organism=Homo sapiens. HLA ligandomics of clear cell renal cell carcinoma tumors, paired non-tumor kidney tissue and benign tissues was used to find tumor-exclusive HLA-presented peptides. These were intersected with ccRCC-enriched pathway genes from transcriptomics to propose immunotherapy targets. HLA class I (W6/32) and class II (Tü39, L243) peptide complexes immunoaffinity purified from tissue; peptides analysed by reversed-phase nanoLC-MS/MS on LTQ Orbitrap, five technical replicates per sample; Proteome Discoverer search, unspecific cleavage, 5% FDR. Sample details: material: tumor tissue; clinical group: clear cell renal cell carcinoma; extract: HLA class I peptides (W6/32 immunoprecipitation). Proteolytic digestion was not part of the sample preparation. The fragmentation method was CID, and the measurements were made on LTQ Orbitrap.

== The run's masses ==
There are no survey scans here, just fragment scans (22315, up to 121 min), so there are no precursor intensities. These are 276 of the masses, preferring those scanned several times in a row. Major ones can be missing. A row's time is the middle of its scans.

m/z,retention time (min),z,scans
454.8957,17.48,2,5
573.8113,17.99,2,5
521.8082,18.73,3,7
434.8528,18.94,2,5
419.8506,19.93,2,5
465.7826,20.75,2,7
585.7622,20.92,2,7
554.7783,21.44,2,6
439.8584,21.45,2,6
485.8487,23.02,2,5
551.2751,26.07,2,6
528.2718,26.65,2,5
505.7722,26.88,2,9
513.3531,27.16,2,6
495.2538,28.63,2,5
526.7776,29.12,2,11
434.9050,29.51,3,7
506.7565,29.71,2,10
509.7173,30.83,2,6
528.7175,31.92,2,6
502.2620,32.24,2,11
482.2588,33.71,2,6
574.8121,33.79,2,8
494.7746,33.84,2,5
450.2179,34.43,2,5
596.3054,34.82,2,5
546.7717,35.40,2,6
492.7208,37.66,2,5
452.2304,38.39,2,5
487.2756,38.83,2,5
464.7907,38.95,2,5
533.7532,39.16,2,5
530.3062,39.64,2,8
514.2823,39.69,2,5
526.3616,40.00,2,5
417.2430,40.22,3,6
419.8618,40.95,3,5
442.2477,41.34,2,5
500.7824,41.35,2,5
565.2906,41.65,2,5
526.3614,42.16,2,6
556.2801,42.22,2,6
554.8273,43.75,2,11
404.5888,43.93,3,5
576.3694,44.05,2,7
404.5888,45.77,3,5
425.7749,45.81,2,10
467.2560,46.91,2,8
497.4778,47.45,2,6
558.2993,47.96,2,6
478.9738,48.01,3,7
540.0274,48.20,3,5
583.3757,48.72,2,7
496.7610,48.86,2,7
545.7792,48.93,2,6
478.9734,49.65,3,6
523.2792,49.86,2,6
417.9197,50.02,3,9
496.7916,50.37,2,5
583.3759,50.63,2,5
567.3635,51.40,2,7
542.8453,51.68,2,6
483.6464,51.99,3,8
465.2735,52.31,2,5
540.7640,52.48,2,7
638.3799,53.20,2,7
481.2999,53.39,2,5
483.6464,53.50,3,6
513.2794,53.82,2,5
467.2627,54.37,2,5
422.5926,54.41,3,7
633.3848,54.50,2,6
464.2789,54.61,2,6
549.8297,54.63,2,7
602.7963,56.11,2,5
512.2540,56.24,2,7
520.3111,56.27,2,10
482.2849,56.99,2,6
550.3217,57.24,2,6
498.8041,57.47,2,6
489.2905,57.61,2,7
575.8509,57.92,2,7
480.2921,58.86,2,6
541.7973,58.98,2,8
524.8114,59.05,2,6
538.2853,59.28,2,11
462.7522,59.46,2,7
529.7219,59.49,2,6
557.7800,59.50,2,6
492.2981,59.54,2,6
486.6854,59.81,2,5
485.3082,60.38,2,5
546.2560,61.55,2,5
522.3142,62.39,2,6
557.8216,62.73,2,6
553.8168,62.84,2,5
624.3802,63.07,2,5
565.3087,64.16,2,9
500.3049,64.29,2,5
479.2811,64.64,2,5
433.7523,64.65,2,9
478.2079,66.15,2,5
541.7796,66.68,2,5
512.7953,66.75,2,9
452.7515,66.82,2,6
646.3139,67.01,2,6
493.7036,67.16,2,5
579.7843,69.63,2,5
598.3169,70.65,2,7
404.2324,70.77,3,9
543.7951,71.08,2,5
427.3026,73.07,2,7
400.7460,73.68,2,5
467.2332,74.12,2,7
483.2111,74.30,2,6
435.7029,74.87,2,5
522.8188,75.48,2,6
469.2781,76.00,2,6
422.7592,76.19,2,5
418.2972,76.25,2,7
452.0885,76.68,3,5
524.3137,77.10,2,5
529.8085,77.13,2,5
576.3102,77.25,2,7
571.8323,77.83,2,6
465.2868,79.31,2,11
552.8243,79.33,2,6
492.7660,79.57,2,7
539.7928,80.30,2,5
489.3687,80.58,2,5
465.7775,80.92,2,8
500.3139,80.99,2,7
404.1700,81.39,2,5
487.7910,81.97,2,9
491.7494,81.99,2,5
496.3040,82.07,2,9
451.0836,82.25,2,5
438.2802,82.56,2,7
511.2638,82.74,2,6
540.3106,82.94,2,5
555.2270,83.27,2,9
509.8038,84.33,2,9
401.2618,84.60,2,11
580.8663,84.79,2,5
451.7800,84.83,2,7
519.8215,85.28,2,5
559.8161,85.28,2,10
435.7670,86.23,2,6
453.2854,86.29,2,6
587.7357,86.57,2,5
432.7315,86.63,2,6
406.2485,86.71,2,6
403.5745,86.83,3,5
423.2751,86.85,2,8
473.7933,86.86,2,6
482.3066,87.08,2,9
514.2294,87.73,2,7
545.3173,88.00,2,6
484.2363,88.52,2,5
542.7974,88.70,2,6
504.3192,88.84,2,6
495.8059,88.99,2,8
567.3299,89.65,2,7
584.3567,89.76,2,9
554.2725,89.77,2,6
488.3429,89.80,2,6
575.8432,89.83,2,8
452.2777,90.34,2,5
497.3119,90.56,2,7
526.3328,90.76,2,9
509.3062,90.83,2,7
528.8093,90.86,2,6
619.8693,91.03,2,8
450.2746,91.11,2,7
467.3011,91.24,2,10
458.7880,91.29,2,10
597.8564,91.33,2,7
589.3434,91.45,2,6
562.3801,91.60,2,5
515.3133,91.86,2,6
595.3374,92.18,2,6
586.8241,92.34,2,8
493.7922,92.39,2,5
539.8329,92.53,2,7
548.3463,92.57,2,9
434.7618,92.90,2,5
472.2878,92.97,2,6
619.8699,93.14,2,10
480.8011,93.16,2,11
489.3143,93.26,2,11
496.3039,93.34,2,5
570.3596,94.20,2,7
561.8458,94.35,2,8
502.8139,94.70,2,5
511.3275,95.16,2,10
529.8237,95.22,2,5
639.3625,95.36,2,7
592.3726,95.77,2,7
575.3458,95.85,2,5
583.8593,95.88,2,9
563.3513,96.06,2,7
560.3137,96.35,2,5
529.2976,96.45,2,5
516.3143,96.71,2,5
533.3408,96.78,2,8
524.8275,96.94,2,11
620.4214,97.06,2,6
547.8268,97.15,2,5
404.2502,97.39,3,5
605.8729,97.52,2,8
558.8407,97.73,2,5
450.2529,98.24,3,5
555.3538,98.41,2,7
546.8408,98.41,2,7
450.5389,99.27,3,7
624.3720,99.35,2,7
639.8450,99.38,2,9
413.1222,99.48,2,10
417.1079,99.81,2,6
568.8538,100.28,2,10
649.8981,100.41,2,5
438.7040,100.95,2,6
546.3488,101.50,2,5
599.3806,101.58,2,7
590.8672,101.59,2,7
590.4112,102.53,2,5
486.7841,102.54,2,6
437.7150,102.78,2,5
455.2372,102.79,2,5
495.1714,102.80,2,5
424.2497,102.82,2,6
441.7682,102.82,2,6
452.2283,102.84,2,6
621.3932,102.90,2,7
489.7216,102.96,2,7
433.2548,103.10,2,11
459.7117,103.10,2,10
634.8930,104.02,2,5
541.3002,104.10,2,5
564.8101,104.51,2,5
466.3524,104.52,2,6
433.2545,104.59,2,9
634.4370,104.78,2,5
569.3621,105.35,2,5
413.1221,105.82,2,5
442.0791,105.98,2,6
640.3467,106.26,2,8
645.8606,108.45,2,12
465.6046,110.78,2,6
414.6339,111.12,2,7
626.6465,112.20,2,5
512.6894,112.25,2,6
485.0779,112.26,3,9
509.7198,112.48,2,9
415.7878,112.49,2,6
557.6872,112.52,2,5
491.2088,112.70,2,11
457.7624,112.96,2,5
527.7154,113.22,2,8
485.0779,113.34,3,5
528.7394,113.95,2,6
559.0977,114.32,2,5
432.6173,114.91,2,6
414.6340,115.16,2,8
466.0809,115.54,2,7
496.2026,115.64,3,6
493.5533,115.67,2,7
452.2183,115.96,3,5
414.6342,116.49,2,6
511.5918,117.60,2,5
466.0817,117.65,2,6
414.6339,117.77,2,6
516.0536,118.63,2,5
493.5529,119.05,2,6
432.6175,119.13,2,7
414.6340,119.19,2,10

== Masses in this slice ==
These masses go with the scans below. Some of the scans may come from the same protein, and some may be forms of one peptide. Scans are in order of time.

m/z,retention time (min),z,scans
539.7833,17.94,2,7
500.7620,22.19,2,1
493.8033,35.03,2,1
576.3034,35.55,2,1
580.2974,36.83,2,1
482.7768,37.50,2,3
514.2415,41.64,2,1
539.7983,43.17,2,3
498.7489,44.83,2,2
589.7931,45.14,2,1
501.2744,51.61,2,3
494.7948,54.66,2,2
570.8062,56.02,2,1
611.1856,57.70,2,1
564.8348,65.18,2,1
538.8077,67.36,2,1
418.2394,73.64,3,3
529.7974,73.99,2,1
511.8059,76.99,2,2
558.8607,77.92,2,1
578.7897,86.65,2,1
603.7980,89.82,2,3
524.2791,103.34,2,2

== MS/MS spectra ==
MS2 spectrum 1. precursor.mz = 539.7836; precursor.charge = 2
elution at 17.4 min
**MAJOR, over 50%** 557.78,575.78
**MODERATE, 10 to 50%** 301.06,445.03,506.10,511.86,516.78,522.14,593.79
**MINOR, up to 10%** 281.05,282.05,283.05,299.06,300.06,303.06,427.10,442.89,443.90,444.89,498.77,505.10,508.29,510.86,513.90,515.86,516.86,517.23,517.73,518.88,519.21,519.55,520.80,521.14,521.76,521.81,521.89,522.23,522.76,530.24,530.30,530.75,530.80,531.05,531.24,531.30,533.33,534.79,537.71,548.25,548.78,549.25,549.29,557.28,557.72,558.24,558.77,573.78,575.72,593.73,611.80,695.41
Best candidate: not identified

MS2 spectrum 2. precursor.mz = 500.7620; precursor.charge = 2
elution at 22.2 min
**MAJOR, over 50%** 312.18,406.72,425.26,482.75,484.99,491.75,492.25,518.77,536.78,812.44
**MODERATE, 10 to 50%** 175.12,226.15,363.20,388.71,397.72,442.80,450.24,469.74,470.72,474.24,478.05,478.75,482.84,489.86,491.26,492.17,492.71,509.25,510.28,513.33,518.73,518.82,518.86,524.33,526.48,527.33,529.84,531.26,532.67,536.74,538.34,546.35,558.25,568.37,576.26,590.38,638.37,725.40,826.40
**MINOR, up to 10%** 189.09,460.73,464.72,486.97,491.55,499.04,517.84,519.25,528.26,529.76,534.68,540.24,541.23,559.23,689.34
Best candidate: TSSSNVIHR
Probability correct: 99%
Protein: Endoplasmic reticulum aminopeptidase 2 (ERAP2, Q6P179)
Annotation:
y1	175.12
y2	312.18
y3	425.26
y4	524.33
y5	638.37
y6	725.40
y6^2+	363.20
y7	812.44
y7^2+	406.72
y8^2+	450.24
b2	189.09
b6	576.26
b7	689.34
b8	826.40
y7-H2O^2+	397.72
b6-H2O	558.25
b6-NH3	559.23
p-H2O^2+	491.75
p-NH3^2+	492.25

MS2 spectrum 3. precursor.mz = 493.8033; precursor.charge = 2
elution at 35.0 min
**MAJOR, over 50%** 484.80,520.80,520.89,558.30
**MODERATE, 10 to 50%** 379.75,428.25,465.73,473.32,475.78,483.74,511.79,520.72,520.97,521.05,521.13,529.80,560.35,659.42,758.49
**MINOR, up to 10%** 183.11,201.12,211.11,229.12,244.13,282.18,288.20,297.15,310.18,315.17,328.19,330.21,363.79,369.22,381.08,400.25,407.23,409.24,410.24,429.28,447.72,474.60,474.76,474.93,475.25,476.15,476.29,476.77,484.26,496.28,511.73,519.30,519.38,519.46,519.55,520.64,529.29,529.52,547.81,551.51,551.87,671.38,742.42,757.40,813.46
Best candidate: EVVVSGKLR
Probability correct: 99%
Protein: Small ribosomal subunit protein uS3 (RPS3, P23396)
Annotation:
y2	288.20
y4	473.32
y5	560.35
y6	659.42
y6^2+	330.21
y7	758.49
y7^2+	379.75
y8^2+	429.28
b2	229.12
b3	328.19
b2-H2O	211.11
b3-H2O	310.18
b4-H2O	409.24
b5-H2O	496.28
a2	201.12
p-H2O^2+	484.80
int. VSG	244.13

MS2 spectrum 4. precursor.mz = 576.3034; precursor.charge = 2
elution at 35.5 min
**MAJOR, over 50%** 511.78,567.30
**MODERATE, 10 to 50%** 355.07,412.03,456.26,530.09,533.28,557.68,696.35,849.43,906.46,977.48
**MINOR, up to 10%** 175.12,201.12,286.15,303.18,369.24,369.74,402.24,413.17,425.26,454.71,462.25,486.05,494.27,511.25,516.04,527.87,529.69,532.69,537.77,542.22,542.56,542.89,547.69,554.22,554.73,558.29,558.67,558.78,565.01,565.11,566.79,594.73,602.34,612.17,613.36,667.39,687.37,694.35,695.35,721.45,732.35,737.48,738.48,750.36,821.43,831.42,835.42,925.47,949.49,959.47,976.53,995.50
Best candidate: EVARYMVQR
Probability correct: 99%
Protein: Histone-lysine N-methyltransferase EHMT2 (EHMT2, Q96KQ7)
Annotation:
y1	175.12
y2	303.18
y3	402.24
y4	533.28
y5	696.35
y7^2+	462.25
y8^2+	511.78
b4	456.26
b6	750.36
b7	849.43
b8	977.48
y2-NH3	286.15
y6-NH3	835.42
y7-NH3	906.46
b6-H2O	732.35
b7-H2O	831.42
b8-H2O	959.47
a2	201.12
a7	821.43
a8	949.49
p-H2O^2+	567.30

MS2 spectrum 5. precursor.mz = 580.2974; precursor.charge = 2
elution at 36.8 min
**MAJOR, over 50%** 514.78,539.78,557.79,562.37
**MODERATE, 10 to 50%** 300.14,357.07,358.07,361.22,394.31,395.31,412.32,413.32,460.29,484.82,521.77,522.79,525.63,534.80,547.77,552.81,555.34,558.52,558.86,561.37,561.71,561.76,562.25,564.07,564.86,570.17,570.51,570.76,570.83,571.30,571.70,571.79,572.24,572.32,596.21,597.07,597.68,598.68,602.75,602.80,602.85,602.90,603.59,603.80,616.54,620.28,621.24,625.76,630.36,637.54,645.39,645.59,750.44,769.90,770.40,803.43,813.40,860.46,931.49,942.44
Best candidate: MPAGSQQVSVR
Probability correct: 99%
Protein: Starch-binding domain-containing protein 1 (STBD1, O95210)
Annotation:
y3	361.22
y4	460.29
y7	803.43
y8	860.46
y9	931.49
y10^2+	514.78
b3	300.14
p-H2O^2+	571.30

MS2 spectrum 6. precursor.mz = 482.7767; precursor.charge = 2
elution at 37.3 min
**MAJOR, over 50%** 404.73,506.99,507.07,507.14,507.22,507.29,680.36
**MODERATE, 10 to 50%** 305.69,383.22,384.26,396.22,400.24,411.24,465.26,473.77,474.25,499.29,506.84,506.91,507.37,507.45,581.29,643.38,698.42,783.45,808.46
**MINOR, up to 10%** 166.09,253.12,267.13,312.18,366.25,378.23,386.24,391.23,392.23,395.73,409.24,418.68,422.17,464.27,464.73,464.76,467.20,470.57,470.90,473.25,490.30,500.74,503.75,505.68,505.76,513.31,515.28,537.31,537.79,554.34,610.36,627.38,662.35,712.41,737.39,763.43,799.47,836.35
Best candidate: GVKVDKATF
Probability correct: 99%
Protein: Rho GDP-dissociation inhibitor 2 (ARHGDIB, P52566)
Annotation:
y1	166.09
y2	267.13
y5	581.29
y6	680.36
y7	808.46
y7^2+	404.73
b4	384.26
b5	499.29
b6	627.38
b7	698.42
b8	799.47
b8^2+	400.24
y6-H2O	662.35
y7-H2O^2+	395.73
y7-NH3^2+	396.22
b4-H2O	366.25
b8-H2O^2+	391.23
p-H2O^2+	473.77
Apparently also in the isolation window: VQRGIGTAY/2 at m/z 482.76, with y2 253.12, b5 554.34, b7 712.41, y7 737.39, b8 783.45

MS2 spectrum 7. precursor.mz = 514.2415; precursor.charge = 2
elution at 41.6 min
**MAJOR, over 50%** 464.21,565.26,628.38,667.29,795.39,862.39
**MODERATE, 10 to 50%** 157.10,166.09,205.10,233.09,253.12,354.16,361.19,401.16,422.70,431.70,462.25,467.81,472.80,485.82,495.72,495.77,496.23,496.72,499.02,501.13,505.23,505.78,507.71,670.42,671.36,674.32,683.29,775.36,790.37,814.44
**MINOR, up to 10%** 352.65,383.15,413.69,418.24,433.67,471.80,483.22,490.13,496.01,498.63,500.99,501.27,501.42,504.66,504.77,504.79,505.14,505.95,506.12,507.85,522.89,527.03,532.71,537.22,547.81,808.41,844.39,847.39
Best candidate: TMKPSETSF
Probability correct: 99%
Protein: Alkylglycerol monooxygenase (AGMO, Q6ZNB7)
Annotation:
y1	166.09
y2	253.12
y3	354.16
y6	667.29
y7	795.39
b2	233.09
b3	361.19
b6	674.32
b7	775.36
b8	862.39
b8^2+	431.70
b8-H2O	844.39
b8-H2O^2+	422.70
a2	205.10
p-H2O^2+	505.23
Apparently also in the isolation window: YTAQPTQGY/2 at m/z 514.74, with b4 464.21, y5 565.26, b7 790.37, b8 847.39

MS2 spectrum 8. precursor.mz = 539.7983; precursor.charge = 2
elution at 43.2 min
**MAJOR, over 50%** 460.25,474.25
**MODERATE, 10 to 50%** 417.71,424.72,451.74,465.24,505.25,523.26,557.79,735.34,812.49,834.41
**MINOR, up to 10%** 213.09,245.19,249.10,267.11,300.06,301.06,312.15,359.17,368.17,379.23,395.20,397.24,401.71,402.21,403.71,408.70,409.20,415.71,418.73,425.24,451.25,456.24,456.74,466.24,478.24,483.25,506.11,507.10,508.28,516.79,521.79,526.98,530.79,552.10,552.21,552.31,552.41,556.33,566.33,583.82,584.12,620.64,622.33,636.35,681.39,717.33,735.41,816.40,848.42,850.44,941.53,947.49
Best candidate: HEKQPDVIL
Probability correct: 99%
Protein: Utrophin (UTRN, P46939)
Annotation:
y2	245.19
y5	556.33
y7	812.49
y8	941.53
b2	267.11
b3	395.20
b4	523.26
b6	735.34
b6^2+	368.17
b7	834.41
b7^2+	417.71
b8	947.49
b8^2+	474.25
b2-H2O	249.10
b4-H2O	505.25
b6-H2O	717.33
b6-H2O^2+	359.17
b7-H2O	816.40
b7-H2O^2+	408.70
b7-NH3^2+	409.20
b8-H2O^2+	465.24
p-H2O^2+	530.79
int. PD	213.09
int. PDV	312.15
int. PDVI	425.24
int. EKQP	483.25

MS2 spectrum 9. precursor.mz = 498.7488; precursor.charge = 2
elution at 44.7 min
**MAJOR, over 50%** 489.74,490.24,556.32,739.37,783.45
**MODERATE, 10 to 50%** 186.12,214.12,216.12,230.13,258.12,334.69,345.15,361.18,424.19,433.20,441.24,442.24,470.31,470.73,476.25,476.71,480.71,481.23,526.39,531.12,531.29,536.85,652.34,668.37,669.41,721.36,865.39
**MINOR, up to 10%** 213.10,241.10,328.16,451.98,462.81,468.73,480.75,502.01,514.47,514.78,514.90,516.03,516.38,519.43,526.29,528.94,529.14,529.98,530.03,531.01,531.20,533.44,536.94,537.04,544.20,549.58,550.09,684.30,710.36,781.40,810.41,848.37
Best candidate: WASPQHSAL
Probability correct: 99%
Protein: Utrophin (UTRN, P46939)
Annotation:
y4^2+	214.12
y6	652.34
y7	739.37
y8	810.41
b2	258.12
b3	345.15
b8	865.39
b8^2+	433.20
y7-H2O	721.36
y7-H2O^2+	361.18
b4-H2O	424.19
b8-NH3	848.37
a2	230.13
p-H2O^2+	489.74
p-NH3^2+	490.24
Apparently also in the isolation window: NVNLPQGVR/2 at m/z 498.78, with b3 328.16, b4 441.24, y5 556.32, y7 783.45

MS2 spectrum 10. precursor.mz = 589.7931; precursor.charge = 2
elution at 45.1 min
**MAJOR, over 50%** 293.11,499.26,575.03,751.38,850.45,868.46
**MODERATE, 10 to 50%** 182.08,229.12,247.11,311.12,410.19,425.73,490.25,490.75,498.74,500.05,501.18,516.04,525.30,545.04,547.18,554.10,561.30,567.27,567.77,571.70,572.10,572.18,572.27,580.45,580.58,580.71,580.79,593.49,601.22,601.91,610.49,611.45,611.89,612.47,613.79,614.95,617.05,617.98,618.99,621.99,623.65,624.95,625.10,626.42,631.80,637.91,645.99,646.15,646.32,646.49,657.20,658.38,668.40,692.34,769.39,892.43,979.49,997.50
Best candidate: EQRNLQVEY
Probability correct: 75%
Protein: Utrophin (UTRN, P46939), if the peptide is right
Annotation:
y1	182.08
y2	311.12
y3	410.19
b6	769.39
b7	868.46
b8	997.50
b8^2+	499.26
y2-H2O	293.11
b6-H2O	751.38
b7-H2O	850.45
b7-H2O^2+	425.73
b8-H2O	979.49
b8-H2O^2+	490.25
b8-NH3^2+	490.75
p-H2O^2+	580.79

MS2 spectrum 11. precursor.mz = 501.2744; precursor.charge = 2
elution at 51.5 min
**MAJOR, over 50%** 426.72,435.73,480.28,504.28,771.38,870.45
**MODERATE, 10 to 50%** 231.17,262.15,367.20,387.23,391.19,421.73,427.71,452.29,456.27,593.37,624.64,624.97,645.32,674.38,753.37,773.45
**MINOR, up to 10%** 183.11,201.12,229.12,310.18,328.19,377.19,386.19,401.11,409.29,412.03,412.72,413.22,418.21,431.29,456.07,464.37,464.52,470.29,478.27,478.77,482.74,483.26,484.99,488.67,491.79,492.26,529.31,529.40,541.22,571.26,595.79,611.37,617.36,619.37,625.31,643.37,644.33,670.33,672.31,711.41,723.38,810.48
Best candidate: FSHAQTVVL
Probability correct: 85%
Protein: Small ribosomal subunit protein eS27 (RPS27, P42677) (or a close relative)
Annotation:
y2	231.17
y4	431.29
b5	571.26
b6	672.31
b7	771.38
b7^2+	386.19
b8	870.45
b8^2+	435.73
b7-H2O	753.37
b7-H2O^2+	377.19
b8-H2O^2+	426.72
p-H2O^2+	492.26
Apparently also in the isolation window: EVVGIIESR/2 at m/z 501.28, with b2 229.12, y2 262.15, b3 328.19, y3 391.19, y4 504.28, b6 611.37, y5 617.36, y6 674.38, y7 773.45

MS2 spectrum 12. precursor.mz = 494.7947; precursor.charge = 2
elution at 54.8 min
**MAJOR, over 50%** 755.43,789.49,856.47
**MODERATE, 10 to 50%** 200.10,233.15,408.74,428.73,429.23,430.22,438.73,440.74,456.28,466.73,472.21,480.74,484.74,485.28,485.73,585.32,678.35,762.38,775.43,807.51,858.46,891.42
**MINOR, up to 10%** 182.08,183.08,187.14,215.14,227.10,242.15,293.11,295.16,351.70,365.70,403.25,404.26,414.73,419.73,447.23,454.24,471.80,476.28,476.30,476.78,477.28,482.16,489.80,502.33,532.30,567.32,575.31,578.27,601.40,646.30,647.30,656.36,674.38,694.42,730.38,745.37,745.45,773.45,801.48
Best candidate: AQPKGVLLY
Probability correct: 90%
Protein: 26S proteasome regulatory subunit 8 (PSMC5, P62195)
Annotation:
y1	182.08
y2	295.16
y7	789.49
b2	200.10
b7	694.42
b8	807.51
b8^2+	404.26
b2-NH3	183.08

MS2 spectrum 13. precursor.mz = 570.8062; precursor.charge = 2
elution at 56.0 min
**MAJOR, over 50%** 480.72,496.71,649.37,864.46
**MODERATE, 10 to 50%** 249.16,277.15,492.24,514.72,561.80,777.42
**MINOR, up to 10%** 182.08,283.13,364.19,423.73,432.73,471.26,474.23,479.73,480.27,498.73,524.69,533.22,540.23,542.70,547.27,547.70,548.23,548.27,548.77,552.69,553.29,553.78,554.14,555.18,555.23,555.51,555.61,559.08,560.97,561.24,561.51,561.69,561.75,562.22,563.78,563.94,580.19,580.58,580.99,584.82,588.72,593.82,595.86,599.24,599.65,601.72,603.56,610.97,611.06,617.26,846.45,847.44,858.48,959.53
Best candidate: YLSQPRLTY
Probability correct: 99%
Protein: V-type proton ATPase subunit B, brain isoform (ATP6V1B2, P21281)
Annotation:
y1	182.08
y2	283.13
y5	649.37
y6	777.42
y7	864.46
y7^2+	432.73
b2	277.15
b3	364.19
b4	492.24
b7	858.48
b8	959.53
b8^2+	480.27
y7-H2O	846.45
y7-H2O^2+	423.73
b4-H2O	474.23
b8-H2O^2+	471.26
a2	249.16
p-H2O^2+	561.80

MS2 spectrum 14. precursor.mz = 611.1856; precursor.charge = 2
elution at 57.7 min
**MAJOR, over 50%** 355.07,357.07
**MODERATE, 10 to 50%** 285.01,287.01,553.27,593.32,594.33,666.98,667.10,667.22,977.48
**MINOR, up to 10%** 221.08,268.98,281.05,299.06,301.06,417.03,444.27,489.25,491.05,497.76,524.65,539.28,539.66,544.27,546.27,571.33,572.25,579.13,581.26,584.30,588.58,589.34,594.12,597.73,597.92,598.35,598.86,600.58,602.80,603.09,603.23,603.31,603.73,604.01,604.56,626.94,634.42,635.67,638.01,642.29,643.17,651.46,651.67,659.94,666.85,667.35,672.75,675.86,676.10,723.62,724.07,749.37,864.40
Best candidate: no peptide assigned

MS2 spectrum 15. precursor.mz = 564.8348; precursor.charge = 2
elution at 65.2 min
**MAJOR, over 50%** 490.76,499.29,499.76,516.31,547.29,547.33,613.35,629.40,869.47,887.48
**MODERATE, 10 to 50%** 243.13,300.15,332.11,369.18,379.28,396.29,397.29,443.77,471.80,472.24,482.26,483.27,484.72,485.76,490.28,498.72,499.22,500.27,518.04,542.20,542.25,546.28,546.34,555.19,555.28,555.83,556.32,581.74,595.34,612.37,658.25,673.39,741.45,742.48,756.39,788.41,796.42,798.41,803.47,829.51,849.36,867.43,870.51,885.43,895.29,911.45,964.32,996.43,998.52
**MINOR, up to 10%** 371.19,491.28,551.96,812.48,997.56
Best candidate: GEISLLKQQL
Probability correct: 99%
Protein: Leucine zipper putative tumor suppressor 2 (LZTS2, Q9BRK4) (or a close relative)
Annotation:
y4	516.31
y5	629.40
y6	742.48
y7	829.51
y8^2+	471.80
b3	300.15
b5	500.27
b6	613.35
b7	741.45
b9	997.56
b9^2+	499.29
y2-NH3	243.13
y3-NH3	371.19
y5-NH3	612.37
y7-NH3	812.48
b4-H2O	369.18
b5-H2O	482.26
b6-H2O	595.34
b9-H2O^2+	490.28
p-H2O^2+	555.83
p-NH3^2+	556.32
Apparently also in the isolation window: IEVDGKQVEL/2 at m/z 565.31, with y6 673.39, y7 788.41, b8 869.47, y8 887.48, b9 998.52

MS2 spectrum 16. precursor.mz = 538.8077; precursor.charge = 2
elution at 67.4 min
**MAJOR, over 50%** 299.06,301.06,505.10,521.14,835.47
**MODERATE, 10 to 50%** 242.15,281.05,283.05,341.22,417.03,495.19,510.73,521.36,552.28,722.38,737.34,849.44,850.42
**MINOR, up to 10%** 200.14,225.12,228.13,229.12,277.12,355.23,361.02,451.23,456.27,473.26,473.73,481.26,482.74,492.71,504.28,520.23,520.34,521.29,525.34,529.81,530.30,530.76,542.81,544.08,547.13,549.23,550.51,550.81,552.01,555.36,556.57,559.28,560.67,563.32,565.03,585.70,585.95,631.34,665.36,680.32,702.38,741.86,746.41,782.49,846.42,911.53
Best candidate: IQIGLTREF
Probability correct: 99%
Protein: Serine/threonine-protein kinase D2 (PRKD2, Q9BZL6)
Annotation:
y3	451.23
y4	552.28
y5	665.36
y6	722.38
y7	835.47
b2	242.15
b3	355.23
b5	525.34
b7	782.49
b8	911.53
b8^2+	456.27
y2-H2O	277.12
y8-H2O^2+	473.26
b2-NH3	225.12
p-H2O^2+	529.81

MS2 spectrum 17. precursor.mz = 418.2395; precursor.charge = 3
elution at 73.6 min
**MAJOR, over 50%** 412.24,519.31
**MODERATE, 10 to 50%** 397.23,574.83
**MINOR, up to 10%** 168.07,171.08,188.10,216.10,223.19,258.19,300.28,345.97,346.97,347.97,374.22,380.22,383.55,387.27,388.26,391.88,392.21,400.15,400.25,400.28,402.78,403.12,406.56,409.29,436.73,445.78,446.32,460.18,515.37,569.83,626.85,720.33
Best candidate: NTFDFIKVLR
Probability correct: 99%
Protein: U5 small nuclear ribonucleoprotein 200 kDa helicase (SNRNP200, O75643)
Annotation:
y3	387.27
y4	515.37
y4^2+	258.19
y6^2+	388.26
y7^2+	445.78
y8^2+	519.31
y9^2+	569.83
y9^3+	380.22
b2	216.10
b4-H2O	460.18
b6-H2O	720.33
a2	188.10
p-H2O^3+	412.24
p^2+	626.85

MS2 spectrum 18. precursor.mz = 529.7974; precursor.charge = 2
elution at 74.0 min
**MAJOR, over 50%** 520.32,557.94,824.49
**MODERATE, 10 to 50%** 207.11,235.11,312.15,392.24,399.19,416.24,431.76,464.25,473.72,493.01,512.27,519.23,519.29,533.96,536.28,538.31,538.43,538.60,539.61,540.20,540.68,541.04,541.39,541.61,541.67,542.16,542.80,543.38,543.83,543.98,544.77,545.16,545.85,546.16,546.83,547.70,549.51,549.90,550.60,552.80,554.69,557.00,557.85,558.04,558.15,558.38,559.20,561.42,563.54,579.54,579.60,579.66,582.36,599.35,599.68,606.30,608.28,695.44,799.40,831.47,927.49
Best candidate: YAEIVHLTL
Probability correct: 90%
Protein: V-type proton ATPase subunit B, brain isoform (ATP6V1B2, P21281)
Annotation:
y5	582.36
y6	695.44
y7	824.49
b2	235.11
b8	927.49
b8^2+	464.25
a2	207.11

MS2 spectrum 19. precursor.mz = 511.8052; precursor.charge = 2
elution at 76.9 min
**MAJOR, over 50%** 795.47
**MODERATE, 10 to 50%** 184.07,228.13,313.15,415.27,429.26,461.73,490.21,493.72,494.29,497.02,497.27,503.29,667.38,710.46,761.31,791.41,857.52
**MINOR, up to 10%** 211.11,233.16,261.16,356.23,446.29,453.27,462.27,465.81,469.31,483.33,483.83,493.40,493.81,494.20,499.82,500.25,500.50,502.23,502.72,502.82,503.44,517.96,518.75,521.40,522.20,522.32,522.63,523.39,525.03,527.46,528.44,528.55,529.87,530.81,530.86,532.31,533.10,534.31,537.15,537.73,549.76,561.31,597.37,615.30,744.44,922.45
Best candidate: VQKIGALFF
Probability correct: 99%
Protein: Sodium-coupled neutral amino acid symporter 2 (SLC38A2, Q96QD8)
Annotation:
y2	313.15
y6	667.38
y7	795.47
y8^2+	462.27
b2	228.13
b3	356.23
b4	469.31
b6	597.37
b7	710.46
b8	857.52
b8^2+	429.26
b2-NH3	211.11
p-NH3^2+	503.29

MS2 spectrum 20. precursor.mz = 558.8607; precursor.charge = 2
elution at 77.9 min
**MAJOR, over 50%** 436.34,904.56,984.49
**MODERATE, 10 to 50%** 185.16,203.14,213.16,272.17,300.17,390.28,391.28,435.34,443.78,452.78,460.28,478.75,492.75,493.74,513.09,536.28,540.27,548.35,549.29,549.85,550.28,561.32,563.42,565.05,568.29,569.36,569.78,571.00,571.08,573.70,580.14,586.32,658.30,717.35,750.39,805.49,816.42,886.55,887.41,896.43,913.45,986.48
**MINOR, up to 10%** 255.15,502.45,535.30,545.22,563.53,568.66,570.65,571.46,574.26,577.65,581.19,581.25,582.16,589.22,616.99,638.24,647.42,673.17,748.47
Best candidate: IVVGTVFIIR
Probability correct: 99%
Protein: HLA class II histocompatibility antigen, DQ alpha 1 chain (HLA-DQA1, P01909)
Annotation:
y4	548.35
y5	647.42
y6	748.47
y7	805.49
y8	904.56
y8^2+	452.78
b2	213.16
b6	569.36
y8-H2O	886.55
y8-H2O^2+	443.78
a2	185.16
p-H2O^2+	549.85
Apparently also in the isolation window: GEGDSVITQVL/2 at m/z 559.29, with y4 460.28, b6 545.22, b7 658.30, b9 887.41, b10 986.48

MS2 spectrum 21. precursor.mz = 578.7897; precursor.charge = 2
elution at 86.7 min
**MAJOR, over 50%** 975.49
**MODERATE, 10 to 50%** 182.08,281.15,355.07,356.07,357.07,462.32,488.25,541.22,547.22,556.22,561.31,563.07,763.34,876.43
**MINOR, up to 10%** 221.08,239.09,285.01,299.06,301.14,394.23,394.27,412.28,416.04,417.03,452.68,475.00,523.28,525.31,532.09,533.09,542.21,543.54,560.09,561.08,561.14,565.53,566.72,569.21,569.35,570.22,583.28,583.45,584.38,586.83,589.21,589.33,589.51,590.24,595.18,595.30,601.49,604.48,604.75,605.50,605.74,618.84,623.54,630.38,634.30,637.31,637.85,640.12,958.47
Best candidate: FQIMNEIVY
Probability correct: 99%
Protein: U5 small nuclear ribonucleoprotein 200 kDa helicase (SNRNP200, O75643)
Annotation:
y1	182.08
y2	281.15
y3	394.23
y4	523.28
y5	637.31
b5	634.30
b6	763.34
b7	876.43
b8	975.49
b8-NH3	958.47

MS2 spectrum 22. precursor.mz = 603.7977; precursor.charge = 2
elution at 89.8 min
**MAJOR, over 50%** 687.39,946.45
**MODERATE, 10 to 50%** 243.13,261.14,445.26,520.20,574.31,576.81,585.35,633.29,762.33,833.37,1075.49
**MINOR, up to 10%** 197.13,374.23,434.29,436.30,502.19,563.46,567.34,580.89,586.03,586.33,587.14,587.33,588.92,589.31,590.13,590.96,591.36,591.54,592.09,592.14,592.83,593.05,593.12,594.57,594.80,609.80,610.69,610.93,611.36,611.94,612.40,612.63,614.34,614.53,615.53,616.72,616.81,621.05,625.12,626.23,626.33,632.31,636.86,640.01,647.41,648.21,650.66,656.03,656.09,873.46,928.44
Best candidate: GEFGEIEAIEL
Probability correct: 99%
Protein: Heterogeneous nuclear ribonucleoprotein A/B (HNRNPAB, Q99729)
Annotation:
y2	261.14
y3	374.23
y4	445.26
y5	574.31
y6	687.39
y8	873.46
b5	520.20
b6	633.29
b7	762.33
b8	833.37
b9	946.45
b10	1075.49
y2-H2O	243.13
b5-H2O	502.19
b9-H2O	928.44
p-H2O^2+	594.80

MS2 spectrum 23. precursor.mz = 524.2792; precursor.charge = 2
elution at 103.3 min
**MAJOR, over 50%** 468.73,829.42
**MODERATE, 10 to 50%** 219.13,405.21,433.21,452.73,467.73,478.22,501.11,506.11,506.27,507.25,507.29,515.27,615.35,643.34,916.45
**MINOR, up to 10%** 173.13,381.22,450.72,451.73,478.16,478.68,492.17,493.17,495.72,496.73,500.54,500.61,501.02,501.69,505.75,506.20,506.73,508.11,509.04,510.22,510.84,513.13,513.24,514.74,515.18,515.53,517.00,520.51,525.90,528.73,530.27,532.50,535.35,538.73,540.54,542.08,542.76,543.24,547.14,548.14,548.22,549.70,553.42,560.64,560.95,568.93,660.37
Best candidate: FGIDPIWSL
Probability correct: 99%
Protein: V-type proton ATPase 116 kDa subunit a 3 (TCIRG1, Q13488)
Annotation:
y2	219.13
y3	405.21
y5	615.35
b4	433.21
b6	643.34
b7	829.42
b8	916.45
p-H2O^2+	515.27

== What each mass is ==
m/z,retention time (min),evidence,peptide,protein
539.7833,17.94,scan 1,no label,-
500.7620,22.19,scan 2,TSSSNVIHR,ERAP2
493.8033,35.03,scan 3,EVVVSGKLR,RPS3
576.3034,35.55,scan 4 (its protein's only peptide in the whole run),EVARYMVQR,EHMT2 (rests on one peptide)
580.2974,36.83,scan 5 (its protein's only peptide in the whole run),MPAGSQQVSVR,STBD1 (rests on one peptide)
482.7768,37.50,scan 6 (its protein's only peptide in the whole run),GVKVDKATF,ARHGDIB (rests on one peptide)
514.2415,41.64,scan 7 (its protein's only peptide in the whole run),TMKPSETSF,AGMO (rests on one peptide)
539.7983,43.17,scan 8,HEKQPDVIL,UTRN
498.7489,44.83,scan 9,WASPQHSAL,UTRN
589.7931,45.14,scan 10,EQRNLQVEY (uncertain),"UTRN, if the peptide is right"
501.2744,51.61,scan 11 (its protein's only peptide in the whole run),FSHAQTVVL,RPS27 (or a close relative) (rests on one peptide)
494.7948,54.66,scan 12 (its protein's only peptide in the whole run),AQPKGVLLY,PSMC5 (rests on one peptide)
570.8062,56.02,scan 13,YLSQPRLTY,ATP6V1B2
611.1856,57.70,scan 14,no label,-
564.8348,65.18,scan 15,GEISLLKQQL,LZTS2 (or a close relative)
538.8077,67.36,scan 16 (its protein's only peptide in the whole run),IQIGLTREF,PRKD2 (rests on one peptide)
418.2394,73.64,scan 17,NTFDFIKVLR,SNRNP200
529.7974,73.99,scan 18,YAEIVHLTL,ATP6V1B2
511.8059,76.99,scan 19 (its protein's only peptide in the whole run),VQKIGALFF,SLC38A2 (rests on one peptide)
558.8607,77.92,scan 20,IVVGTVFIIR,HLA-DQA1
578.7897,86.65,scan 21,FQIMNEIVY,SNRNP200
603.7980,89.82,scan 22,GEFGEIEAIEL,HNRNPAB
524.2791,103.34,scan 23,FGIDPIWSL,TCIRG1

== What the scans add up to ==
- Scans 8 and 9: 2 peptides of Utrophin (UTRN, P46939). These scans cover residues 1928-1936 and 3368-3376 of its 3433 residues. Scan 10 may belong here too.
- Scans 13 and 18: 2 peptides of V-type proton ATPase subunit B, brain isoform (ATP6V1B2, P21281). These scans cover residues 39-47 and 68-76 of its 511 residues.
- Scans 17 and 21: 2 peptides of U5 small nuclear ribonucleoprotein 200 kDa helicase (SNRNP200, O75643). These scans cover residues 313-322 and 701-709 of its 2136 residues.